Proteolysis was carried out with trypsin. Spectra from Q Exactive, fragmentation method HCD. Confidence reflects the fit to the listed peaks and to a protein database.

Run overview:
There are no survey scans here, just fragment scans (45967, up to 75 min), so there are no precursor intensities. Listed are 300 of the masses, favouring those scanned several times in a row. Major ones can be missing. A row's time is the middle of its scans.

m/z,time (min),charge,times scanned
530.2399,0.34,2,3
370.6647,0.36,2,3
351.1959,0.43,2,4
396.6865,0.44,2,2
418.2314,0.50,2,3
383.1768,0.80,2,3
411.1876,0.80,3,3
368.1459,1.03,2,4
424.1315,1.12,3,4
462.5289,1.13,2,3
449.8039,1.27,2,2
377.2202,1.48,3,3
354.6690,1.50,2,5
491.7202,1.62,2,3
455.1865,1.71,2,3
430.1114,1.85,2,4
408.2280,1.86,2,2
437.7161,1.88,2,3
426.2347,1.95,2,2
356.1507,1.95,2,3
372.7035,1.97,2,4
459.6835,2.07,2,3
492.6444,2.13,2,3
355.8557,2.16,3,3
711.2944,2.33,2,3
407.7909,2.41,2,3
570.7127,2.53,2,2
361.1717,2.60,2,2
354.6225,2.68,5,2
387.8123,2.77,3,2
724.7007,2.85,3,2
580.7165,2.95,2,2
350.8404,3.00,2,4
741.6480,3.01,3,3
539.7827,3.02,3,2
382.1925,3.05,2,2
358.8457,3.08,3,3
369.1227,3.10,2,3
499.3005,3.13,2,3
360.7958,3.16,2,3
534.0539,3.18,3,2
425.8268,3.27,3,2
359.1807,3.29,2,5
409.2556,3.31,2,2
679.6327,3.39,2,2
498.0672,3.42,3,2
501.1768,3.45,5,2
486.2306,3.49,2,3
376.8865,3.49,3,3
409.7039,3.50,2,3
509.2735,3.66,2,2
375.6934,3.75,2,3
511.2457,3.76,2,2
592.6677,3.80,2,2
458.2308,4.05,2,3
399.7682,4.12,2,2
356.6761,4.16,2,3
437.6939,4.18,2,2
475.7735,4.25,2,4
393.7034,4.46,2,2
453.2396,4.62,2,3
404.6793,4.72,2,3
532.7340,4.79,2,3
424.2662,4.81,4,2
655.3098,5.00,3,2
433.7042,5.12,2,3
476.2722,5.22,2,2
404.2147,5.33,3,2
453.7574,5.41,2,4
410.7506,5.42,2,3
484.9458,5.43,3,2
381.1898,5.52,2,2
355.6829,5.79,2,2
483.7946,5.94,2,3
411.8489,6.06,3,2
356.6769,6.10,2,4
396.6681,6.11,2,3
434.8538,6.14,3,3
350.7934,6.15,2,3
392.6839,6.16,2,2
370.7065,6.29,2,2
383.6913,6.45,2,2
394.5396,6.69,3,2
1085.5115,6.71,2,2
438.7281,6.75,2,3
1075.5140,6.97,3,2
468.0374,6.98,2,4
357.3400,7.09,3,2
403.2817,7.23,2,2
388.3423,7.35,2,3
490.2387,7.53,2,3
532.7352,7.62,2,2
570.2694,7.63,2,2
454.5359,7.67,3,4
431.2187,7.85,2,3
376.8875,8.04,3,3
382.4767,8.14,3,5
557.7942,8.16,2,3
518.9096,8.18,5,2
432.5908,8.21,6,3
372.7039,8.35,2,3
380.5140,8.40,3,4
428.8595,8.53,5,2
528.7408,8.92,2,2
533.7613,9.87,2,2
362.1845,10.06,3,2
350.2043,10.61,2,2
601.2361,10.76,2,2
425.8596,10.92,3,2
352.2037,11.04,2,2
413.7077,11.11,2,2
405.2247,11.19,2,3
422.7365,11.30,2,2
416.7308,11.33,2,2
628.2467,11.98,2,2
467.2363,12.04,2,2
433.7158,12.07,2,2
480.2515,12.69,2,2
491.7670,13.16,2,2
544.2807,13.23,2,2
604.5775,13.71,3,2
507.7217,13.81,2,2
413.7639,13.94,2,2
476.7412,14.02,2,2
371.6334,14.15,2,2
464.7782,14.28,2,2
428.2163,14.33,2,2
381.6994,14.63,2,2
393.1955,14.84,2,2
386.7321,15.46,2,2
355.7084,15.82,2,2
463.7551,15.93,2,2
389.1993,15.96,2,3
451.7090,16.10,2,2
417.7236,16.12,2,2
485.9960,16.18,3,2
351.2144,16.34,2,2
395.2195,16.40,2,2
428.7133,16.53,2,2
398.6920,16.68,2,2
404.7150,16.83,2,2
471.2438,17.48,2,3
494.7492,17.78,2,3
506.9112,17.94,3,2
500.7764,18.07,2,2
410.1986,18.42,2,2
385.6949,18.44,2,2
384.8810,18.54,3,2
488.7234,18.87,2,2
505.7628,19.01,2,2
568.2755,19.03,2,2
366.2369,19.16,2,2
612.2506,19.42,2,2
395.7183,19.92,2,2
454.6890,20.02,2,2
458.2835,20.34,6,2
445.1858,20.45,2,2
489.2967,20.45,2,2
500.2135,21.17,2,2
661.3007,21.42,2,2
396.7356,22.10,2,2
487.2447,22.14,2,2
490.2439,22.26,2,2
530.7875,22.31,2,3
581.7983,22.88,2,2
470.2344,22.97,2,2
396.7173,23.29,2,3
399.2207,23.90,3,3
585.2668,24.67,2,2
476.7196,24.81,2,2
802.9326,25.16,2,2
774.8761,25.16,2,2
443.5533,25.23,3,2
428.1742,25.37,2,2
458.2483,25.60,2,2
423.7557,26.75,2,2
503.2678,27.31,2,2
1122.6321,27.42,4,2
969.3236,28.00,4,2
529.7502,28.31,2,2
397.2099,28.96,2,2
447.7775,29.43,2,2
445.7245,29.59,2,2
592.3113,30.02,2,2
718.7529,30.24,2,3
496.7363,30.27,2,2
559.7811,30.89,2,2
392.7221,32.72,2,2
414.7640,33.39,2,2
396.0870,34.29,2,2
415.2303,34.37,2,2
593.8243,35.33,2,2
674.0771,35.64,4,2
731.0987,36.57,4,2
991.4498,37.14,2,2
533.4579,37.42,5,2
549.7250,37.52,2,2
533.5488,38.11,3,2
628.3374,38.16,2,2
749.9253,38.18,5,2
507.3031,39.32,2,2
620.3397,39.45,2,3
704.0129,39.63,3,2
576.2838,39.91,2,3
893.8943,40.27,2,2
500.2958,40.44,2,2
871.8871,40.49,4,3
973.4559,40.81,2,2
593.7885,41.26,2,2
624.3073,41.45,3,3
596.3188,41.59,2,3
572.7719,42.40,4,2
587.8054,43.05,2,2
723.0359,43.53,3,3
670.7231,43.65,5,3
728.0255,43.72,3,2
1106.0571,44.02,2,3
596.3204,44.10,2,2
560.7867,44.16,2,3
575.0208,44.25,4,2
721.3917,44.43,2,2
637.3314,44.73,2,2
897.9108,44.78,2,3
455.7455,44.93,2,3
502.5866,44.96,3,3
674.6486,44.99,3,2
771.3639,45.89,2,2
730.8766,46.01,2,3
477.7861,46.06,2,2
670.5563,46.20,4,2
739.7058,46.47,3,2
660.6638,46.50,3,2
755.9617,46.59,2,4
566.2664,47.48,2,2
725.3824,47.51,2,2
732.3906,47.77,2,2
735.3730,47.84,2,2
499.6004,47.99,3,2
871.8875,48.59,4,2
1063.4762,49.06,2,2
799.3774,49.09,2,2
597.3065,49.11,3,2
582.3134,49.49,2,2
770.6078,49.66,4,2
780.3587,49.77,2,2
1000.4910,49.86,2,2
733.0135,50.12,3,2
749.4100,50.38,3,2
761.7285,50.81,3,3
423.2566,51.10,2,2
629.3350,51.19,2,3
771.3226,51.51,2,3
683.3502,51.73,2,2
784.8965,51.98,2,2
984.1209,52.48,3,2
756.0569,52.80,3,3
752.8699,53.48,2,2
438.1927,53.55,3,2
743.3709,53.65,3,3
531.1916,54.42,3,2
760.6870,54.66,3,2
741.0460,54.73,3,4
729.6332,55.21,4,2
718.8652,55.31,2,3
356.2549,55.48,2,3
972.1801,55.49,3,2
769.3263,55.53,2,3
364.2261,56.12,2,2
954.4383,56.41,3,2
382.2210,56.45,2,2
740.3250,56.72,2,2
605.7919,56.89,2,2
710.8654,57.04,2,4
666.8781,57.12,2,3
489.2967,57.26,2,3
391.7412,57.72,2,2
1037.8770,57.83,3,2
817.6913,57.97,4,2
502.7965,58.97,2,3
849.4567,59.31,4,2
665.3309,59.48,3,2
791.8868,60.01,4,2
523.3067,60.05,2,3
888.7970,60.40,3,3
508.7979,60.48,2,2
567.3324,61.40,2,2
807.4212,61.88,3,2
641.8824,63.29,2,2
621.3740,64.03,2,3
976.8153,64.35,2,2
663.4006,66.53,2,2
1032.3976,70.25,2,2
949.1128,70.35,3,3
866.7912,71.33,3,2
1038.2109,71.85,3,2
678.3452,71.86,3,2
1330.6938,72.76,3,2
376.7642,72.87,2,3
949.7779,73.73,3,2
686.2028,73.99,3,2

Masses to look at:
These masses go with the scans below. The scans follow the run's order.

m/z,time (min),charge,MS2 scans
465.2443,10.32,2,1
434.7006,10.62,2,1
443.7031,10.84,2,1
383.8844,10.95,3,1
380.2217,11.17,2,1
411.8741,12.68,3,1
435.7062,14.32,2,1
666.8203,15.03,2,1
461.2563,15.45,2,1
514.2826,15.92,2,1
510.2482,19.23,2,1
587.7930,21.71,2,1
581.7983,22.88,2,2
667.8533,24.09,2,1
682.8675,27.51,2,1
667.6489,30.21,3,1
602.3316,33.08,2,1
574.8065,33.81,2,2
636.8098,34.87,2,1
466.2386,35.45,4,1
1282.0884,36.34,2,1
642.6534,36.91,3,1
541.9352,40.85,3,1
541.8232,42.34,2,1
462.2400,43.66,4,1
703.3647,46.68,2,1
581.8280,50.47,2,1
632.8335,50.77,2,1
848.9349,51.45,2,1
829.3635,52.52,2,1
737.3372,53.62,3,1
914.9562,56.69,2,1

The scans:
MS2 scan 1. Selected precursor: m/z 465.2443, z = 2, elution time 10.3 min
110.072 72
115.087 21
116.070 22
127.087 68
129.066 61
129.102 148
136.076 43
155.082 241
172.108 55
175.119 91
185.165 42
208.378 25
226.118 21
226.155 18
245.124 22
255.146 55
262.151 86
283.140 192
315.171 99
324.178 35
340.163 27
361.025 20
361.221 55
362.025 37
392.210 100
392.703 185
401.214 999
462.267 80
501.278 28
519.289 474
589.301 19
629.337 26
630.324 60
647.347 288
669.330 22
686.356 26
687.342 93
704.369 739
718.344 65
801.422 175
Putative peptide: GAPGQGTVSR
Estimated confidence: high
Next best: none close
Fragment assignments: 401.214: y8²⁺ | 704.369: y7 | 519.289: y5 | 647.347: y6 | 155.082: internal-PG | 283.140: b4 | 392.703: y8-NH3²⁺ | 801.422: y8 | 392.210: y8-H2O²⁺ | 315.171: y6-H2O²⁺ | 687.342: y7-NH3 | 175.119: y1 | 262.151: y2 | 462.267: y4 | 127.087: internal-PG-CO | 129.066: b2 | 630.324: y6-NH3 | 361.221: y3 | 255.146: a4 | 324.178: y6²⁺ | 501.278: y5-H2O | 340.163: internal-PGQG | 686.356: y7-H2O | 629.337: y6-H2O | 245.124: y2-NH3 | 226.118: b3

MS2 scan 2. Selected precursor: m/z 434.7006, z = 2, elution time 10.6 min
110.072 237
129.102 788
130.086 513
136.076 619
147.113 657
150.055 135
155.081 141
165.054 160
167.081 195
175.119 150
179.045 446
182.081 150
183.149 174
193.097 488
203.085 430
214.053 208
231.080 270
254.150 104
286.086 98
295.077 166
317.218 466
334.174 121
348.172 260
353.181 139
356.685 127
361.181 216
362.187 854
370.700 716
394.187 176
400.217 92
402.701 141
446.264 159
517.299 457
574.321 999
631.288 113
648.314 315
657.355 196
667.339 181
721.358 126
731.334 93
Putative peptide: M[Oxidation]M[Oxidation]GAEGLK
Estimated confidence: high
Next best: none close
Fragment assignments: 574.321: y6 | 129.102: y1-H2O | 147.113: y1 | 130.086: y1-NH3 | 317.218: y3 | 517.299: y5 | 231.080: b2-CH4SO | 361.181: y7²⁺ | 657.355: y7-CH4SO | 295.077: b2 | 446.264: y4 | 402.701: p-CH4SO²⁺ | 721.358: y7

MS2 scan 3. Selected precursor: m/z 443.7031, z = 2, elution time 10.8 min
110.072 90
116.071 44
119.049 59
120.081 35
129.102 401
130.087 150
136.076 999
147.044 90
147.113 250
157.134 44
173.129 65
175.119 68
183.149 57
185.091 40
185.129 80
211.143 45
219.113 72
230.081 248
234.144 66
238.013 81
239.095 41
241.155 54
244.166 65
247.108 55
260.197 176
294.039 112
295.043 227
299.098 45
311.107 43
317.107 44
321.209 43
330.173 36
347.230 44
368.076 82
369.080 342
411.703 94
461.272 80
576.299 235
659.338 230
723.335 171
Putative peptide: YM[Oxidation]DNSLK
Estimated confidence: high
Next best: none close
Fragment assignments: 136.076: imm Y | 129.102: y1-H2O | 147.113: y1 | 576.299: y5 | 659.338: y6-CH4SO | 260.197: y2 | 723.335: y6 | 130.087: y1-NH3 | 411.703: p-CH4SO²⁺ | 461.272: y4 | 247.108: b2-CH4SO | 299.098: internal-DNS-H2O | 317.107: internal-DNS | 347.230: y3 | 311.107: b2

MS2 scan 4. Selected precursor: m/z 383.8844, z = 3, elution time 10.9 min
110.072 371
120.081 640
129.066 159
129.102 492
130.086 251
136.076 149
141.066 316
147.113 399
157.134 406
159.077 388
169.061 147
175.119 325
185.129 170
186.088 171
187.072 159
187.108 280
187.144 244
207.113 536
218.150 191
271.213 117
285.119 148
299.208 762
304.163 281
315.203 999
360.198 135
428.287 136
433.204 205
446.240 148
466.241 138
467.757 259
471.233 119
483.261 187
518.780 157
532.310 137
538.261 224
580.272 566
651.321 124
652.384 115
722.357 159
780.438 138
Putative peptide: LAGQQSHIPAK
Estimated confidence: high
Next best: none close
Fragment assignments: 315.203: y3 | 129.102: y1-H2O | 157.134: a2 | 147.113: y1 | 110.072: imm H | 130.086: y1-NH3 | 218.150: y2 | 483.261: y9²⁺ | 185.129: b2 | 722.357: b7 | 518.780: y10²⁺ | 446.240: y8-NH3²⁺ | 780.438: y7 | 466.241: internal-QSHI | 428.287: y4 | 652.384: y6

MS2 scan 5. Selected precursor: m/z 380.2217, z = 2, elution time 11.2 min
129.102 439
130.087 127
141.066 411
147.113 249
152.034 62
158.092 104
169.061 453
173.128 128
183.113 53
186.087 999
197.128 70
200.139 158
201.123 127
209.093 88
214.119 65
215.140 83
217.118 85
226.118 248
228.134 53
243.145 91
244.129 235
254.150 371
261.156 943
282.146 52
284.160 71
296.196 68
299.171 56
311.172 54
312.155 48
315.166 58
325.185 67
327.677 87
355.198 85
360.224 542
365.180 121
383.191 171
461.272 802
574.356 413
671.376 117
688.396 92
Putative peptide: ANITVNK
Estimated confidence: high
Next best: none close
Fragment assignments: 186.087: b2 | 261.156: y2 | 461.272: y4 | 360.224: y3 | 169.061: b2-NH3 | 129.102: y1-H2O | 574.356: y5 | 147.113: y1 | 244.129: y2-NH3 | 383.191: b4-NH3 | 200.139: internal-NI-CO | 173.128: internal-TV-CO | 201.123: internal-TV | 130.087: y1-NH3 | 671.376: y6-NH3 | 158.092: a2 | 688.396: y6 | 243.145: y2-H2O | 215.140: internal-IT | 197.128: internal-IT-H2O | 214.119: internal-VN | 315.166: internal-TVN | 299.171: b3 | 183.113: internal-TV-H2O | 228.134: internal-NI | 282.146: b3-NH3

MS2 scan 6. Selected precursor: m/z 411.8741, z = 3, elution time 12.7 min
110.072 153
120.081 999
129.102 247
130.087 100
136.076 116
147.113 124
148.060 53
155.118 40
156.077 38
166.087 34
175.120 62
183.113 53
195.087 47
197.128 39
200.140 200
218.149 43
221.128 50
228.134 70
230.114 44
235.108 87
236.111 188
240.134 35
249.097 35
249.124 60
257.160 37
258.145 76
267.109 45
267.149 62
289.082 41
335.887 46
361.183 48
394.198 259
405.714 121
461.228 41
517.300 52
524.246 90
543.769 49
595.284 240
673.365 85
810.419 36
Putative peptide: FFEHGNQVQK
Estimated confidence: fairly high
Next best: none close
Fragment assignments: 120.081: imm F | 129.102: y1-H2O | 200.140: internal-QV-CO | 110.072: imm H | 147.113: y1 | 405.714: y7²⁺ | 130.087: y1-NH3 | 673.365: y6 | 258.145: y2-NH3 | 228.134: internal-QV | 267.149: a2 | 543.769: y9²⁺ | 195.087: internal-HG | 267.109: internal-EH | 461.228: y8-H2O²⁺ | 257.160: y2-H2O | 810.419: y7 | 249.097: internal-EH-H2O

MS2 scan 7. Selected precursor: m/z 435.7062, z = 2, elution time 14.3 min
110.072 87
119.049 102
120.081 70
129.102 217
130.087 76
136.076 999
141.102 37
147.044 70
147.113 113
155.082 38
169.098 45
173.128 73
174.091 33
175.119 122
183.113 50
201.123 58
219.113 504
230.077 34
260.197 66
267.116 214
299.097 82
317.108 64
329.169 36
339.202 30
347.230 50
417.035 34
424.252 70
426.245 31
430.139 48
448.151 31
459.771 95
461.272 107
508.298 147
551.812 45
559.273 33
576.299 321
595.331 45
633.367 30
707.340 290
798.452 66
Compared with scan 3, the neutral mass is about 15.99 Da lighter. Recurring here: that scan's y1, y2, y3, y4 and y5. Shifted by that mass: scan 3's y6 to 707.340.
Putative peptide: YMDNSLK
Estimated confidence: high
Next best: none close
Fragment assignments: 136.076: imm Y | 576.299: y5 | 707.340: y6 | 129.102: y1-H2O | 267.116: a2 | 147.113: y1 | 461.272: y4 | 299.097: internal-DNS-H2O | 130.087: y1-NH3 | 173.128: internal-SL-CO | 260.197: y2 | 317.108: internal-DNS | 201.123: internal-SL | 347.230: y3 | 183.113: internal-SL-H2O | 230.077: internal-DN | 559.273: y5-NH3 | 448.151: internal-MDNS

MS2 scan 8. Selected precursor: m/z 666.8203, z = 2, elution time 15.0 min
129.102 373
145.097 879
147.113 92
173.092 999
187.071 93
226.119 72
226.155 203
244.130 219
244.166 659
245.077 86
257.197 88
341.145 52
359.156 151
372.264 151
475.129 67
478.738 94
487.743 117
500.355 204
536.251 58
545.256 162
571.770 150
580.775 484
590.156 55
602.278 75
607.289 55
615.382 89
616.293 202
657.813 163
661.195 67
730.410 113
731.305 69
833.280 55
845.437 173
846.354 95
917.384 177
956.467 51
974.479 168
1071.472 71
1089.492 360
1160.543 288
Putative peptide: TAADEDDDKKPK
Estimated confidence: high
Next best: none close
Fragment assignments: 173.092: b2 | 145.097: a2 | 244.166: y2 | 580.775: y10²⁺ | 129.102: y1-H2O | 1160.543: y10 | 244.130: b3 | 500.355: y4 | 226.155: y2-H2O | 616.293: y11²⁺ | 845.437: y7 | 974.479: y8 | 657.813: p-H2O²⁺ | 545.256: y9²⁺ | 372.264: y3 | 359.156: b4 | 571.770: y10-H2O²⁺ | 487.743: y8²⁺ | 730.410: y6 | 478.738: y8-H2O²⁺ | 187.071: internal-AD | 147.113: y1 | 615.382: y5 | 257.197: internal-KK | 245.077: internal-DE | 226.119: b3-H2O | 475.129: internal-DEDD | 536.251: y9-H2O²⁺ | 607.289: y11-H2O²⁺ | 833.280: b8 | 341.145: b4-H2O | 956.467: y8-H2O

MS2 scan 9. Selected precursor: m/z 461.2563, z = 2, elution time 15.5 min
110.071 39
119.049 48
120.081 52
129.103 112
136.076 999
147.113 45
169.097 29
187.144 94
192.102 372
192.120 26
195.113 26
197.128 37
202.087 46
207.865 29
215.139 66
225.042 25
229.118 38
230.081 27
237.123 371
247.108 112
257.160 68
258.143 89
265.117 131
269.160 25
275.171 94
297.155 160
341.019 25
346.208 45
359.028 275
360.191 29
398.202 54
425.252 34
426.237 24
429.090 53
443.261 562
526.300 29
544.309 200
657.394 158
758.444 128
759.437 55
Putative peptide: YTITPAQK
Estimated confidence: high
Next best: none close
Fragment assignments: 136.076: imm Y | 443.261: y4 | 237.123: a2 | 544.309: y5 | 297.155: internal-PAQ | 657.394: y6 | 265.117: b2 | 758.444: y7 | 247.108: b2-H2O | 129.103: y1-H2O | 275.171: y2 | 187.144: internal-TI-CO | 258.143: y2-NH3 | 257.160: y2-H2O | 215.139: internal-TI | 398.202: internal-TPAQ | 346.208: y3 | 147.113: y1 | 197.128: internal-TI-H2O | 425.252: y4-H2O | 526.300: y5-H2O | 169.097: internal-PA | 360.191: b3-H2O | 426.237: y4-NH3

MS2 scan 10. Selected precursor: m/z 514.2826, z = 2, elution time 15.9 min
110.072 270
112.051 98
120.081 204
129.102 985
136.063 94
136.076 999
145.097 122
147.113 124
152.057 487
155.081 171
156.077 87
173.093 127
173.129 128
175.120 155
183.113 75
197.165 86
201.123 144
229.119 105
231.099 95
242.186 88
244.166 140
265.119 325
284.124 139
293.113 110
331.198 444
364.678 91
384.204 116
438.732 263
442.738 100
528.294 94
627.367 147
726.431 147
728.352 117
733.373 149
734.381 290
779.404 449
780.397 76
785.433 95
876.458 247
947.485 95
Putative peptide: ATEVVFHPK
Estimated confidence: high
Next best: none close
Fragment assignments: 129.102: y1-H2O | 110.072: imm H | 120.081: imm F | 155.081: b2-H2O | 627.367: y5 | 726.431: y6 | 244.166: y2 | 284.124: b3-H2O | 173.093: b2 | 147.113: y1 | 145.097: a2 | 384.204: internal-VFH | 528.294: y4

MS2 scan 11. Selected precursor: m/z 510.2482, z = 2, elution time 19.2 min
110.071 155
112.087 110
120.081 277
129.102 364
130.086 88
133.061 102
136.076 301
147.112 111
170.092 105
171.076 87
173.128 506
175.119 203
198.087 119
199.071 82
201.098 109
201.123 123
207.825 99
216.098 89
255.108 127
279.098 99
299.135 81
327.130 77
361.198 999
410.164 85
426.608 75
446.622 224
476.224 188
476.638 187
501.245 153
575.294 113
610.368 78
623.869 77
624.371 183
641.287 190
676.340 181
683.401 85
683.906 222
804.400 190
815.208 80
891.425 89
Putative peptide: QSGATVDWR
Estimated confidence: high
Next best: none close
Fragment assignments: 361.198: y2 | 173.128: internal-TV-CO | 175.119: y1 | 804.400: y7 | 641.287: b7-H2O | 476.224: y3 | 676.340: y5 | 501.245: p-H2O²⁺ | 255.108: b3-H2O | 201.123: internal-TV | 198.087: b2-H2O | 575.294: y4 | 112.087: imm R-NH3 | 891.425: y8 | 216.098: b2 | 199.071: b2-NH3 | 327.130: b4-NH3

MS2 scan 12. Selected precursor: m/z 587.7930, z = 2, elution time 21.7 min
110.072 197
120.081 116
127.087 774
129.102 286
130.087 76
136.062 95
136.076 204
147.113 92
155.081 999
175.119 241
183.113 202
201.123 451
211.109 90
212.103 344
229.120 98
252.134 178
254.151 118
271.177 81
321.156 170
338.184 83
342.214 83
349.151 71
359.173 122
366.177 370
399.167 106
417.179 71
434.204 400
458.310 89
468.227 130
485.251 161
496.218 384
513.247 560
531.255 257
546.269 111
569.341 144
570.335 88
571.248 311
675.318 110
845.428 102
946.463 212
Putative peptide: EVTGLEHFDK
Estimated confidence: high
Next best: none close
Fragment assignments: 201.123: a2 | 129.102: y1-H2O | 946.463: y8 | 110.072: imm H | 120.081: imm F | 546.269: y4 | 675.318: y5 | 845.428: y7 | 229.120: b2 | 147.113: y1 | 211.109: b2-H2O | 130.087: y1-NH3

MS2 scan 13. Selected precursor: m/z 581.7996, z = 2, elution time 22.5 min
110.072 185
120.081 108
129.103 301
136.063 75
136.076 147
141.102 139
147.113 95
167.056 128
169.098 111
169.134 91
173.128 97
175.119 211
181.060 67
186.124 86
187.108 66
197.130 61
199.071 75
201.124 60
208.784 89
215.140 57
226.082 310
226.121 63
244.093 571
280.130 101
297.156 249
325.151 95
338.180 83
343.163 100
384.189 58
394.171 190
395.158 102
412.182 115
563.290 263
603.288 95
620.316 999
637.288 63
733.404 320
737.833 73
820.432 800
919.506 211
Putative peptide: ENVSLGPQYR
Estimated confidence: high
Next best: none close
Fragment assignments: 620.316: y5 | 820.432: y7 | 244.093: b2 | 733.404: y6 | 226.082: b2-H2O | 563.290: y4 | 919.506: y8 | 175.119: y1 | 136.076: imm Y | 412.182: b4-H2O | 169.098: internal-VS-H2O | 343.163: b3 | 173.128: internal-SL-CO | 325.151: b3-H2O | 603.288: y5-NH3 | 338.180: y2 | 187.108: internal-VS | 226.121: internal-PQ | 201.124: internal-SL

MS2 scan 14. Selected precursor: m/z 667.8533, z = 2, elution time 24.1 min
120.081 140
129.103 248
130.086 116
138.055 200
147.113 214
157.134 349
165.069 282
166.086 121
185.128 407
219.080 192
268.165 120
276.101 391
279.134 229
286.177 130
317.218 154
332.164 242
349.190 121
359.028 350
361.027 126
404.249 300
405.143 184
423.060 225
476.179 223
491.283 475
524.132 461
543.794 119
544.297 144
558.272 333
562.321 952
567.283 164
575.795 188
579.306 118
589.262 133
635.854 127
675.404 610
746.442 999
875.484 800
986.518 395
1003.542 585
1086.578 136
Putative peptide: LAM[Oxidation]QEAIASSGLK
Estimated confidence: high
Next best: none close
Fragment assignments: 746.442: y8 | 562.321: y6 | 875.484: y9 | 675.404: y7 | 1003.542: y10 | 491.283: y5 | 185.128: b2 | 986.518: y10-NH3 | 276.101: internal-M[Oxidation]Q | 157.134: a2 | 404.249: y4 | 129.103: y1-H2O | 332.164: b3 | 476.179: internal-AM[Oxidation]QE | 147.113: y1 | 219.080: internal-AM[Oxidation] | 575.795: y11²⁺ | 405.143: internal-M[Oxidation]QE | 567.283: y11-NH3²⁺ | 317.218: y3 | 544.297: y11-CH4SO²⁺ M+1 | 1086.578: y11-CH4SO | 589.262: b5 | 635.854: p-CH4SO²⁺ | 268.165: b3-CH4SO | 543.794: y11-CH4SO²⁺ | 130.086: y1-NH3

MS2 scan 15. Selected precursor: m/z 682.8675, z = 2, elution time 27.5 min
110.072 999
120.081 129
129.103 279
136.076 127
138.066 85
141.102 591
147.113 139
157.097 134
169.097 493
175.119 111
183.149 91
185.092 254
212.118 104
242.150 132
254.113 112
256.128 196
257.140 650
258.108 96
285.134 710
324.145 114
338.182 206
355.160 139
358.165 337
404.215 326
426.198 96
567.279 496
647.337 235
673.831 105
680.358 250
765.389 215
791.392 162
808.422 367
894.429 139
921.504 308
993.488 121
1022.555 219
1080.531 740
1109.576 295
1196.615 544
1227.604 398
Putative peptide: APSSTIQIYGAEK
Estimated confidence: fairly high
Next best: none close
Fragment assignments: 141.102: a2 | 1196.615: y11 | 567.279: y5 | 169.097: b2 | 808.422: y7 | 404.215: y4 | 921.504: y8 | 1109.576: y10 | 129.103: y1-H2O | 185.092: internal-PS | 680.358: y6 | 647.337: y12²⁺ | 1022.555: y9 | 256.128: b3 | 791.392: y7-NH3 | 147.113: y1 | 157.097: internal-PS-CO | 242.150: internal-IQ | 136.076: imm Y | 258.108: internal-GAE | 426.198: b5-H2O

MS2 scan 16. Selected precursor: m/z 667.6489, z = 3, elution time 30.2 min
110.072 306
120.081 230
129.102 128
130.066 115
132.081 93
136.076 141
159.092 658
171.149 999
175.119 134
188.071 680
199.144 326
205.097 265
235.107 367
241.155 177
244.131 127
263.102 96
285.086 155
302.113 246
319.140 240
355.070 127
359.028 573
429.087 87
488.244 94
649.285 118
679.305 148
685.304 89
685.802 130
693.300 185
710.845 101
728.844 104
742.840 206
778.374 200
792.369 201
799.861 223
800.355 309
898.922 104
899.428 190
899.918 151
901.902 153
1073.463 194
Putative peptide: no reliable match

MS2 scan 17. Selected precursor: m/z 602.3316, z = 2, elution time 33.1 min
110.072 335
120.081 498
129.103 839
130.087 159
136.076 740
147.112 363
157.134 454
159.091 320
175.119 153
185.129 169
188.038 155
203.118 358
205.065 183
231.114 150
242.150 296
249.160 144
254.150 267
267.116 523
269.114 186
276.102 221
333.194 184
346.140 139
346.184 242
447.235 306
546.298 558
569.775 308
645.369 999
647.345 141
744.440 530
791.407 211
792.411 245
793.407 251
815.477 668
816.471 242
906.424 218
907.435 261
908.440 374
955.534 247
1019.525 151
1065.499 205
Putative peptide: ALGM[Oxidation]AVVSLGGGR
Estimated confidence: high
Next best: none close
Fragment assignments: 645.369: y7 | 815.477: y9 | 546.298: y6 | 744.440: y8 | 157.134: a2 | 242.150: b3 | 955.534: y11-CH4SO | 346.184: y4 | 276.102: internal-GM[Oxidation]A | 185.129: b2 | 175.119: y1 | 1019.525: y11

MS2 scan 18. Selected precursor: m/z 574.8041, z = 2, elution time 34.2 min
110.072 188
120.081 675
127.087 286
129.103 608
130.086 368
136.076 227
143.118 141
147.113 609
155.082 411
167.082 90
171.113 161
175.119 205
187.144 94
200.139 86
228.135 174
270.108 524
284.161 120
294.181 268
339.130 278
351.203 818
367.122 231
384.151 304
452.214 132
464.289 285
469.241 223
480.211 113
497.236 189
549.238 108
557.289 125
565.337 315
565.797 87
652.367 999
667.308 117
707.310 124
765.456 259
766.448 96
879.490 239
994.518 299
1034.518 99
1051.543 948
Putative peptide: PGDNLSTIGFK
Estimated confidence: high
Next best: none close
Fragment assignments: 652.367: y6 | 1051.543: y10 | 351.203: y3 | 120.081: imm F | 147.113: y1 | 129.103: y1-H2O | 270.108: b3 | 155.082: b2 | 130.086: y1-NH3 | 565.337: y5 | 384.151: b4 | 994.518: y9 | 127.087: a2 | 464.289: y4 | 294.181: y2 | 765.456: y7 | 879.490: y8 | 367.122: b4-NH3 | 469.241: a5 | 497.236: b5 | 228.135: internal-NL | 171.113: internal-IG | 143.118: internal-IG-CO | 667.308: b7-H2O | 480.211: b5-NH3 | 1034.518: y10-NH3 | 565.797: p-H2O²⁺ | 200.139: internal-NL-CO

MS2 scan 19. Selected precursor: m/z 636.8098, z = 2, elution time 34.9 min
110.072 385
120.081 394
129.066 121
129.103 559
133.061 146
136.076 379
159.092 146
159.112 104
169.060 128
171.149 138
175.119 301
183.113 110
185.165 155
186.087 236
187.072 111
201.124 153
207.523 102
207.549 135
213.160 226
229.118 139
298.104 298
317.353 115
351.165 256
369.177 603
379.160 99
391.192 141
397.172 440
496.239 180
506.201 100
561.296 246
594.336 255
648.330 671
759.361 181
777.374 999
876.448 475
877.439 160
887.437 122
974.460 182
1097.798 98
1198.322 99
Putative peptide: [Gln->pyro-Glu]-QGEVVESGLTDR
Estimated confidence: high
Next best: none close
Fragment assignments: 777.374: y7 | 648.330: y6 | 369.177: a4 | 876.448: y8 | 397.172: b4 | 175.119: y1 | 298.104: b3 | 561.296: y5 | 759.361: y7-H2O | 496.239: b5 | 201.124: internal-EV-CO | 391.192: y3 | 229.118: internal-EV | 169.060: b2 | 187.072: internal-GE | 379.160: b4-H2O

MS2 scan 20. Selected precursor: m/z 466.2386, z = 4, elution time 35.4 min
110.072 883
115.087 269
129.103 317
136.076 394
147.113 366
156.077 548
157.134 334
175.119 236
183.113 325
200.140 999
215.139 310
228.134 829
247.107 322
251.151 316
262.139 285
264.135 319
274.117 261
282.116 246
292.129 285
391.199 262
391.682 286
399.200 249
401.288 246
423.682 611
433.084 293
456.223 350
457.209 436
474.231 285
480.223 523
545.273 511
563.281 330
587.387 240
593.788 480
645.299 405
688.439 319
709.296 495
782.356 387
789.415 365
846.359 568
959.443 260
Putative peptide: QYVTALNIIHYM[Oxidation]HDK
Estimated confidence: high
Next best: none close
Fragment assignments: 200.140: internal-LN-CO | 110.072: imm H | 228.134: internal-LN | 423.682: y6²⁺ | 846.359: y6 | 480.223: y7²⁺ | 545.273: b5-H2O | 709.296: y5 | 593.788: y9²⁺ | 645.299: y5-CH4SO | 136.076: imm Y | 782.356: y6-CH4SO | 147.113: y1 | 563.281: b5 | 264.135: a2 | 129.103: y1-H2O | 251.151: internal-IH | 391.682: y6-CH4SO²⁺ | 262.139: y2 | 292.129: b2 | 474.231: b4-H2O | 391.199: b3 | 274.117: b2-H2O | 959.443: y7 | 399.200: y3

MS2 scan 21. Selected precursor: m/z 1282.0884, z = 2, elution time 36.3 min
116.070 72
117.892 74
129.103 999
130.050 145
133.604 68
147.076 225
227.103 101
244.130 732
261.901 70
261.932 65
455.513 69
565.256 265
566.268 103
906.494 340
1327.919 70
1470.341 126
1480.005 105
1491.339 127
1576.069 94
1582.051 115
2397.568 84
Putative peptide: unidentified

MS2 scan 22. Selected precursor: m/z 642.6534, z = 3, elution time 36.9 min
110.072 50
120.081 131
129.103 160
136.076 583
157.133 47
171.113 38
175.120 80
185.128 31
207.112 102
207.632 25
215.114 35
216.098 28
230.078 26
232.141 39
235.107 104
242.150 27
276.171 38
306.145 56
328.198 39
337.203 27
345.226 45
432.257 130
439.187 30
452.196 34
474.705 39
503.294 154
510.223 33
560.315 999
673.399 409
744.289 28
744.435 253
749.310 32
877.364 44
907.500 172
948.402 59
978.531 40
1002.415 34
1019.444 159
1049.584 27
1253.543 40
Putative peptide: FKNDDEQAAYALGASLGR
Estimated confidence: high
Next best: none close
Fragment assignments: 560.315: y6 | 136.076: imm Y | 673.399: y7 | 744.435: y8 | 907.500: y9 | 1019.444: b9 | 503.294: y5 | 120.081: imm F | 432.257: y4 | 235.107: internal-AY | 207.112: internal-AY-CO | 175.120: y1 | 948.402: b8 | 306.145: internal-AAY | 157.133: internal-AL-CO | 345.226: y3 | 877.364: b7 | 978.531: y10 | 1253.543: b11 | 474.705: b8²⁺ | 232.141: y2 | 328.198: y3-NH3 | 276.171: b2 | 171.113: internal-LG | 215.114: y2-NH3 | 1002.415: b9-NH3 | 510.223: b9²⁺ | 749.310: b6 | 185.128: internal-AL | 439.187: b7²⁺ | 216.098: internal-GAS | 1049.584: y11 | 337.203: y7²⁺ | 242.150: internal-ALG | 230.078: internal-ND

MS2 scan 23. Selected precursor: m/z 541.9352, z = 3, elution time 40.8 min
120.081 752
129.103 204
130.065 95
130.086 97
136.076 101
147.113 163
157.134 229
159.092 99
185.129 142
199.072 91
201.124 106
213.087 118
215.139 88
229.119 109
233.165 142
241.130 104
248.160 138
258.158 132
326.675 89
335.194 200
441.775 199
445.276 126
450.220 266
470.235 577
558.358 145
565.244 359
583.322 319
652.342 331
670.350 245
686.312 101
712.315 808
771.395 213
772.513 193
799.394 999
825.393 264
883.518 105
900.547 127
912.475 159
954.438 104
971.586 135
Putative peptide: TRPDLSEIFDDSTK
Estimated confidence: high
Next best: none close
Fragment assignments: 799.394: b7 | 712.315: y6 | 120.081: imm F | 470.235: b4 | 565.244: y5 | 652.342: b6-H2O | 583.322: b5 | 450.220: y4 | 825.393: y7 | 670.350: b6 | 771.395: a7 | 129.103: y1-H2O | 335.194: y3 | 147.113: y1 | 912.475: b8 | 248.160: y2 | 258.158: b2 | 213.087: internal-PD | 229.119: internal-DL | 201.124: internal-LS | 954.438: y8 | 241.130: b2-NH3 | 159.092: y3-H2O²⁺ | 130.086: y1-NH3 | 326.675: b6-H2O²⁺
Probably mixed in: IAQTLLNLAK, 2+, precursor 542.84. Ions: 185.129: b2 | 445.276: y4 | 558.358: y5 | 900.547: y8 | 971.586: y9

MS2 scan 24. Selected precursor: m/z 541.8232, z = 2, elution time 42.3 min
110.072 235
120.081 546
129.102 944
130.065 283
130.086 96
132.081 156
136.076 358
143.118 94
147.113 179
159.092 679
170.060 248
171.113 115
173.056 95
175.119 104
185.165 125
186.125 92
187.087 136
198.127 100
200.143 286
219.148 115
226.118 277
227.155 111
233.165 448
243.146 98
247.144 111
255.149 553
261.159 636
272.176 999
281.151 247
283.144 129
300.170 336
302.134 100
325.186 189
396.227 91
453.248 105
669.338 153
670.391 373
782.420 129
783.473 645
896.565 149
Putative peptide: WLLGAPQVAK
Estimated confidence: fairly high
Next best: none close
Fragment assignments: 272.176: a2 | 129.102: y1-H2O | 159.092: imm W | 783.473: y8 | 670.391: y7 | 300.170: b2 | 226.118: internal-GAP | 325.186: internal-PQV | 147.113: y1 | 896.565: y9 | 130.086: y1-NH3 | 396.227: internal-APQV

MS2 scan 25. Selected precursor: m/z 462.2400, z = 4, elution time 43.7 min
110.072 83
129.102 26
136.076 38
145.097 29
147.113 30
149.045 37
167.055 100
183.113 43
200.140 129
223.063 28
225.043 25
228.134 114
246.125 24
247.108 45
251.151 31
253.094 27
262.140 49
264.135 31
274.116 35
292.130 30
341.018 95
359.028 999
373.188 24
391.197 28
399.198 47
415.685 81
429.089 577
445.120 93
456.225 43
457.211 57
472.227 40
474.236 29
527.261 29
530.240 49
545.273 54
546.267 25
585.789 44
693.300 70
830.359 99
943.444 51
Compared with scan 20, this peptide measures about 15.99 Da lighter. Shared peaks include that scan's b2, b3, y1, y2 and y3. Moved by the same mass, divided by the ion's charge: scan 20's y5 to 693.300, y6 to 830.359, y6²⁺ to 415.685, y7 to 943.444, y7²⁺ to 472.227.
Putative peptide: QYVTALNIIHYMHDK
Estimated confidence: high
Next best: none close
Fragment assignments: 830.359: y6 | 110.072: imm H | 415.685: y6²⁺ | 693.300: y5 | 545.273: b5-H2O | 943.444: y7 | 262.140: y2 | 530.240: y4 | 399.198: y3 | 585.789: y9²⁺ | 472.227: y7²⁺ | 136.076: imm Y | 274.116: b2-H2O | 264.135: a2 | 147.113: y1 | 292.130: b2 | 474.236: b4-H2O | 391.197: b3 | 129.102: y1-H2O | 373.188: b3-H2O

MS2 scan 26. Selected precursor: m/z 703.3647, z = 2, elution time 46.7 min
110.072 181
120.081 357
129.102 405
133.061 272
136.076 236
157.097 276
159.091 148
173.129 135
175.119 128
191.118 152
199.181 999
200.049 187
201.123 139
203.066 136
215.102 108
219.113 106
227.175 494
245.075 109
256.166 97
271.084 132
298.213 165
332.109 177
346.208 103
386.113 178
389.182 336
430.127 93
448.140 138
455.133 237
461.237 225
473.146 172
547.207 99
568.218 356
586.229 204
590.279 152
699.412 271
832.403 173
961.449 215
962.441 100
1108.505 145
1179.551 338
Putative peptide: LIAFEELEDQAK
Estimated confidence: high
Next best: none close
Fragment assignments: 199.181: a2 | 227.175: b2 | 129.102: y1-H2O | 120.081: imm F | 1179.551: y10 | 461.237: y4 | 961.449: y8 | 832.403: y7 | 298.213: b3 | 191.118: internal-AF-CO | 590.279: y5 | 1108.505: y9 | 201.123: y2-NH3 | 245.075: internal-ED | 219.113: internal-AF | 346.208: y3

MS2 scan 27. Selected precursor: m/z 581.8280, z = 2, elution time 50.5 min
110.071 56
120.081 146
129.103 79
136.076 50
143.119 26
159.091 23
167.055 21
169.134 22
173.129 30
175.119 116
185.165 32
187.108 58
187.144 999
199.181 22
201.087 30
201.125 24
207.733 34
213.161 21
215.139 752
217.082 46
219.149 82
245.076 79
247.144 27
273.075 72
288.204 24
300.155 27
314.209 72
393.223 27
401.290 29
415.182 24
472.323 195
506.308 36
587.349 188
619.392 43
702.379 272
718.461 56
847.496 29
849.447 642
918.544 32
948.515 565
Putative peptide: TLVFDDALIR
Estimated confidence: high
Next best: none close
Fragment assignments: 187.144: a2 | 215.139: b2 | 849.447: y7 | 948.515: y8 | 702.379: y6 | 472.323: y4 | 587.349: y5 | 120.081: imm F | 175.119: y1 | 219.149: internal-VF-CO | 314.209: b3 | 185.165: internal-LV-CO | 401.290: y3 | 247.144: internal-VF | 300.155: internal-DAL | 288.204: y2 | 415.182: internal-DDAL | 213.161: internal-LV

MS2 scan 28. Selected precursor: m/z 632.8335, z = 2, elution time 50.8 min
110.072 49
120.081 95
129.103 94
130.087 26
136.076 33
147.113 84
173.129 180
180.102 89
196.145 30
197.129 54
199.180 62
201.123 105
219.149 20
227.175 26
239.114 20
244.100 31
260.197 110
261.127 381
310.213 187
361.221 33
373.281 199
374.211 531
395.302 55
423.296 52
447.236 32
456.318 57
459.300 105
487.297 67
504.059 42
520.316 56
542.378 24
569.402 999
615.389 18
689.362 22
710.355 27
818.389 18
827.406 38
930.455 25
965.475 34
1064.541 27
Putative peptide: TVVFELEWNK
Estimated confidence: high
Next best: none close
Fragment assignments: 173.129: a2 | 201.123: b2 | 120.081: imm F | 129.103: y1-H2O | 147.113: y1 | 965.475: y7 | 447.236: y3 | 1064.541: y8 | 130.087: y1-NH3 | 689.362: y5

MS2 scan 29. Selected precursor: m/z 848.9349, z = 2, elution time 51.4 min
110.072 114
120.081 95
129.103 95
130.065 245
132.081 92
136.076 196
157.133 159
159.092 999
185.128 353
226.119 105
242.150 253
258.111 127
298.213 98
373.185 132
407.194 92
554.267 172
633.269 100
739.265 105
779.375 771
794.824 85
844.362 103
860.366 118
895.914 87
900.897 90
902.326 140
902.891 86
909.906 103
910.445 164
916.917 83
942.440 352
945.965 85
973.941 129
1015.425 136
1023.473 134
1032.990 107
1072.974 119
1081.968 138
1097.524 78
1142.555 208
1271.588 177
Putative peptide: ALIQESIYPQFMEK
Estimated confidence: high
Next best: none close
Fragment assignments: 779.375: y6 | 185.128: b2 | 942.440: y7 | 1142.555: y9 | 136.076: imm Y | 1271.588: y10 | 554.267: y4 | 157.133: a2 | 373.185: internal-PQF | 633.269: internal-PQFME | 298.213: b3 | 120.081: imm F | 129.103: y1-H2O | 407.194: y3

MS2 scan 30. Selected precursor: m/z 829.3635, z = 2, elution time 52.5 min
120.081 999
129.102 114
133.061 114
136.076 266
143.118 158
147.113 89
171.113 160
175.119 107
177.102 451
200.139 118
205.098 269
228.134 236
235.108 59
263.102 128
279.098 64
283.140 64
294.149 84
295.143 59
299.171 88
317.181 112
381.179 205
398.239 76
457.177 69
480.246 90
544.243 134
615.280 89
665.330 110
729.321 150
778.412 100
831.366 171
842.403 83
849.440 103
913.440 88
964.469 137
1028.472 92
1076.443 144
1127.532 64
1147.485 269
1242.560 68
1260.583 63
Putative peptide: GFFDYDALNAYSM[Oxidation]K
Estimated confidence: high
Next best: none close
Fragment assignments: 120.081: imm F | 177.102: a2 | 205.098: b2 | 136.076: imm Y | 228.134: internal-LN | 381.179: y3 | 729.321: y6 | 964.469: y9-CH4SO | 544.243: y4 | 263.102: internal-FD | 200.139: internal-LN-CO | 129.102: y1-H2O | 317.181: y3-CH4SO | 849.440: y8-CH4SO | 778.412: y7-CH4SO | 1028.472: y9 | 480.246: y4-CH4SO | 147.113: y1 | 615.280: y5 | 913.440: y8 | 299.171: internal-ALN | 294.149: y2 | 842.403: y7 | 1242.560: y11-CH4SO | 1127.532: y10-CH4SO | 279.098: internal-DY | 235.108: internal-AY | 295.143: internal-FF

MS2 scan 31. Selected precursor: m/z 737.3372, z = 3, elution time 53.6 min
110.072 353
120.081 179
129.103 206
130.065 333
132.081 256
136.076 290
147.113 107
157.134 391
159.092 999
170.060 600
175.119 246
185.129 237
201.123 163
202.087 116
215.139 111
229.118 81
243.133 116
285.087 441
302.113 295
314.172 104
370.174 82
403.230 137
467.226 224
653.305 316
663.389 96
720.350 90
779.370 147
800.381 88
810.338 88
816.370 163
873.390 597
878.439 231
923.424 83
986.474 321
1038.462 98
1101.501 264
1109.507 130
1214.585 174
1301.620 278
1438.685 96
Putative peptide: WDINDQHSLDIGYWYER
Estimated confidence: high
Next best: none close
Fragment assignments: 159.092: imm W | 873.390: y6 | 110.072: imm H | 986.474: y7 | 653.305: y4 | 302.113: b2 | 136.076: imm Y | 1301.620: y10 | 1101.501: y8 | 175.119: y1 | 467.226: y3 | 1214.585: y9 | 816.370: y5 | 201.123: internal-SL | 1109.507: b9 | 1438.685: y11 | 229.118: internal-DI

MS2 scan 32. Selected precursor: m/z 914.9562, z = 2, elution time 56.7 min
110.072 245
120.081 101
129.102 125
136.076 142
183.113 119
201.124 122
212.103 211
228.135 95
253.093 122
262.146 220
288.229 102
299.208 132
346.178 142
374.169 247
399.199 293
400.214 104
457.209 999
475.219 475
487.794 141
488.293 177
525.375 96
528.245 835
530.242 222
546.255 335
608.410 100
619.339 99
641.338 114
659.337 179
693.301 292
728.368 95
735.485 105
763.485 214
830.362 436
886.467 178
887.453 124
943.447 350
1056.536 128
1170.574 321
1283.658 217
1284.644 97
Relative to scan 25, the neutral mass is about 17.03 Da lighter. Recurring here: that scan's y3, y4, y5, y6 and y7. Shifted by that mass: that scan's b3 to 374.169.
Putative peptide: [Gln->pyro-Glu]-QYVTALNIIHYMHDK
Estimated confidence: high
Next best: none close
Fragment assignments: 457.209: b4-H2O | 528.245: b5-H2O | 475.219: b4 | 830.362: y6 | 943.447: y7 | 546.255: b5 | 1170.574: y9 | 399.199: y3 | 693.301: y5 | 374.169: b3 | 110.072: imm H | 530.242: y4 | 1283.658: y10 | 659.337: b6 | 886.467: b8 | 136.076: imm Y | 346.178: a3 | 1056.536: y8 | 129.102: y1-H2O | 253.093: internal-HD | 201.124: internal-VT | 183.113: internal-VT-H2O | 641.338: b6-H2O | 728.368: y12²⁺ | 228.135: internal-LN

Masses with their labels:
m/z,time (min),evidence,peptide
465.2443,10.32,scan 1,GAPGQGTVSR
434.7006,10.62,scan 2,M[Oxidation]M[Oxidation]GAEGLK
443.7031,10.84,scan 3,YM[Oxidation]DNSLK
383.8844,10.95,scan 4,LAGQQSHIPAK
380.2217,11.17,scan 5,ANITVNK
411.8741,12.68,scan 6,FFEHGNQVQK
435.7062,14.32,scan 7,YMDNSLK
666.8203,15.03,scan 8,TAADEDDDKKPK
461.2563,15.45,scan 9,YTITPAQK
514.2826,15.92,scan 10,ATEVVFHPK
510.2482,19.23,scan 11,QSGATVDWR
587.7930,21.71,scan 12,EVTGLEHFDK
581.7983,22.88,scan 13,ENVSLGPQYR
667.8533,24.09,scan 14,LAM[Oxidation]QEAIASSGLK
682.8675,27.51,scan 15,APSSTIQIYGAEK
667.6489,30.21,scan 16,unknown
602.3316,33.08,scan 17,ALGM[Oxidation]AVVSLGGGR
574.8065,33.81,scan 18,PGDNLSTIGFK
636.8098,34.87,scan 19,[Gln->pyro-Glu]-QGEVVESGLTDR
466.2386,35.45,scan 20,QYVTALNIIHYM[Oxidation]HDK
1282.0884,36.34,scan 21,unknown
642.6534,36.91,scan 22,FKNDDEQAAYALGASLGR
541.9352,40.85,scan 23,TRPDLSEIFDDSTK
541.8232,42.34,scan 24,WLLGAPQVAK
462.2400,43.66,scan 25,QYVTALNIIHYMHDK
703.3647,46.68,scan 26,LIAFEELEDQAK
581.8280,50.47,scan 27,TLVFDDALIR
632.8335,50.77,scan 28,TVVFELEWNK
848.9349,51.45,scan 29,ALIQESIYPQFMEK
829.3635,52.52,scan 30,GFFDYDALNAYSM[Oxidation]K
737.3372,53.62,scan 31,WDINDQHSLDIGYWYER
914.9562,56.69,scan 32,[Gln->pyro-Glu]-QYVTALNIIHYMHDK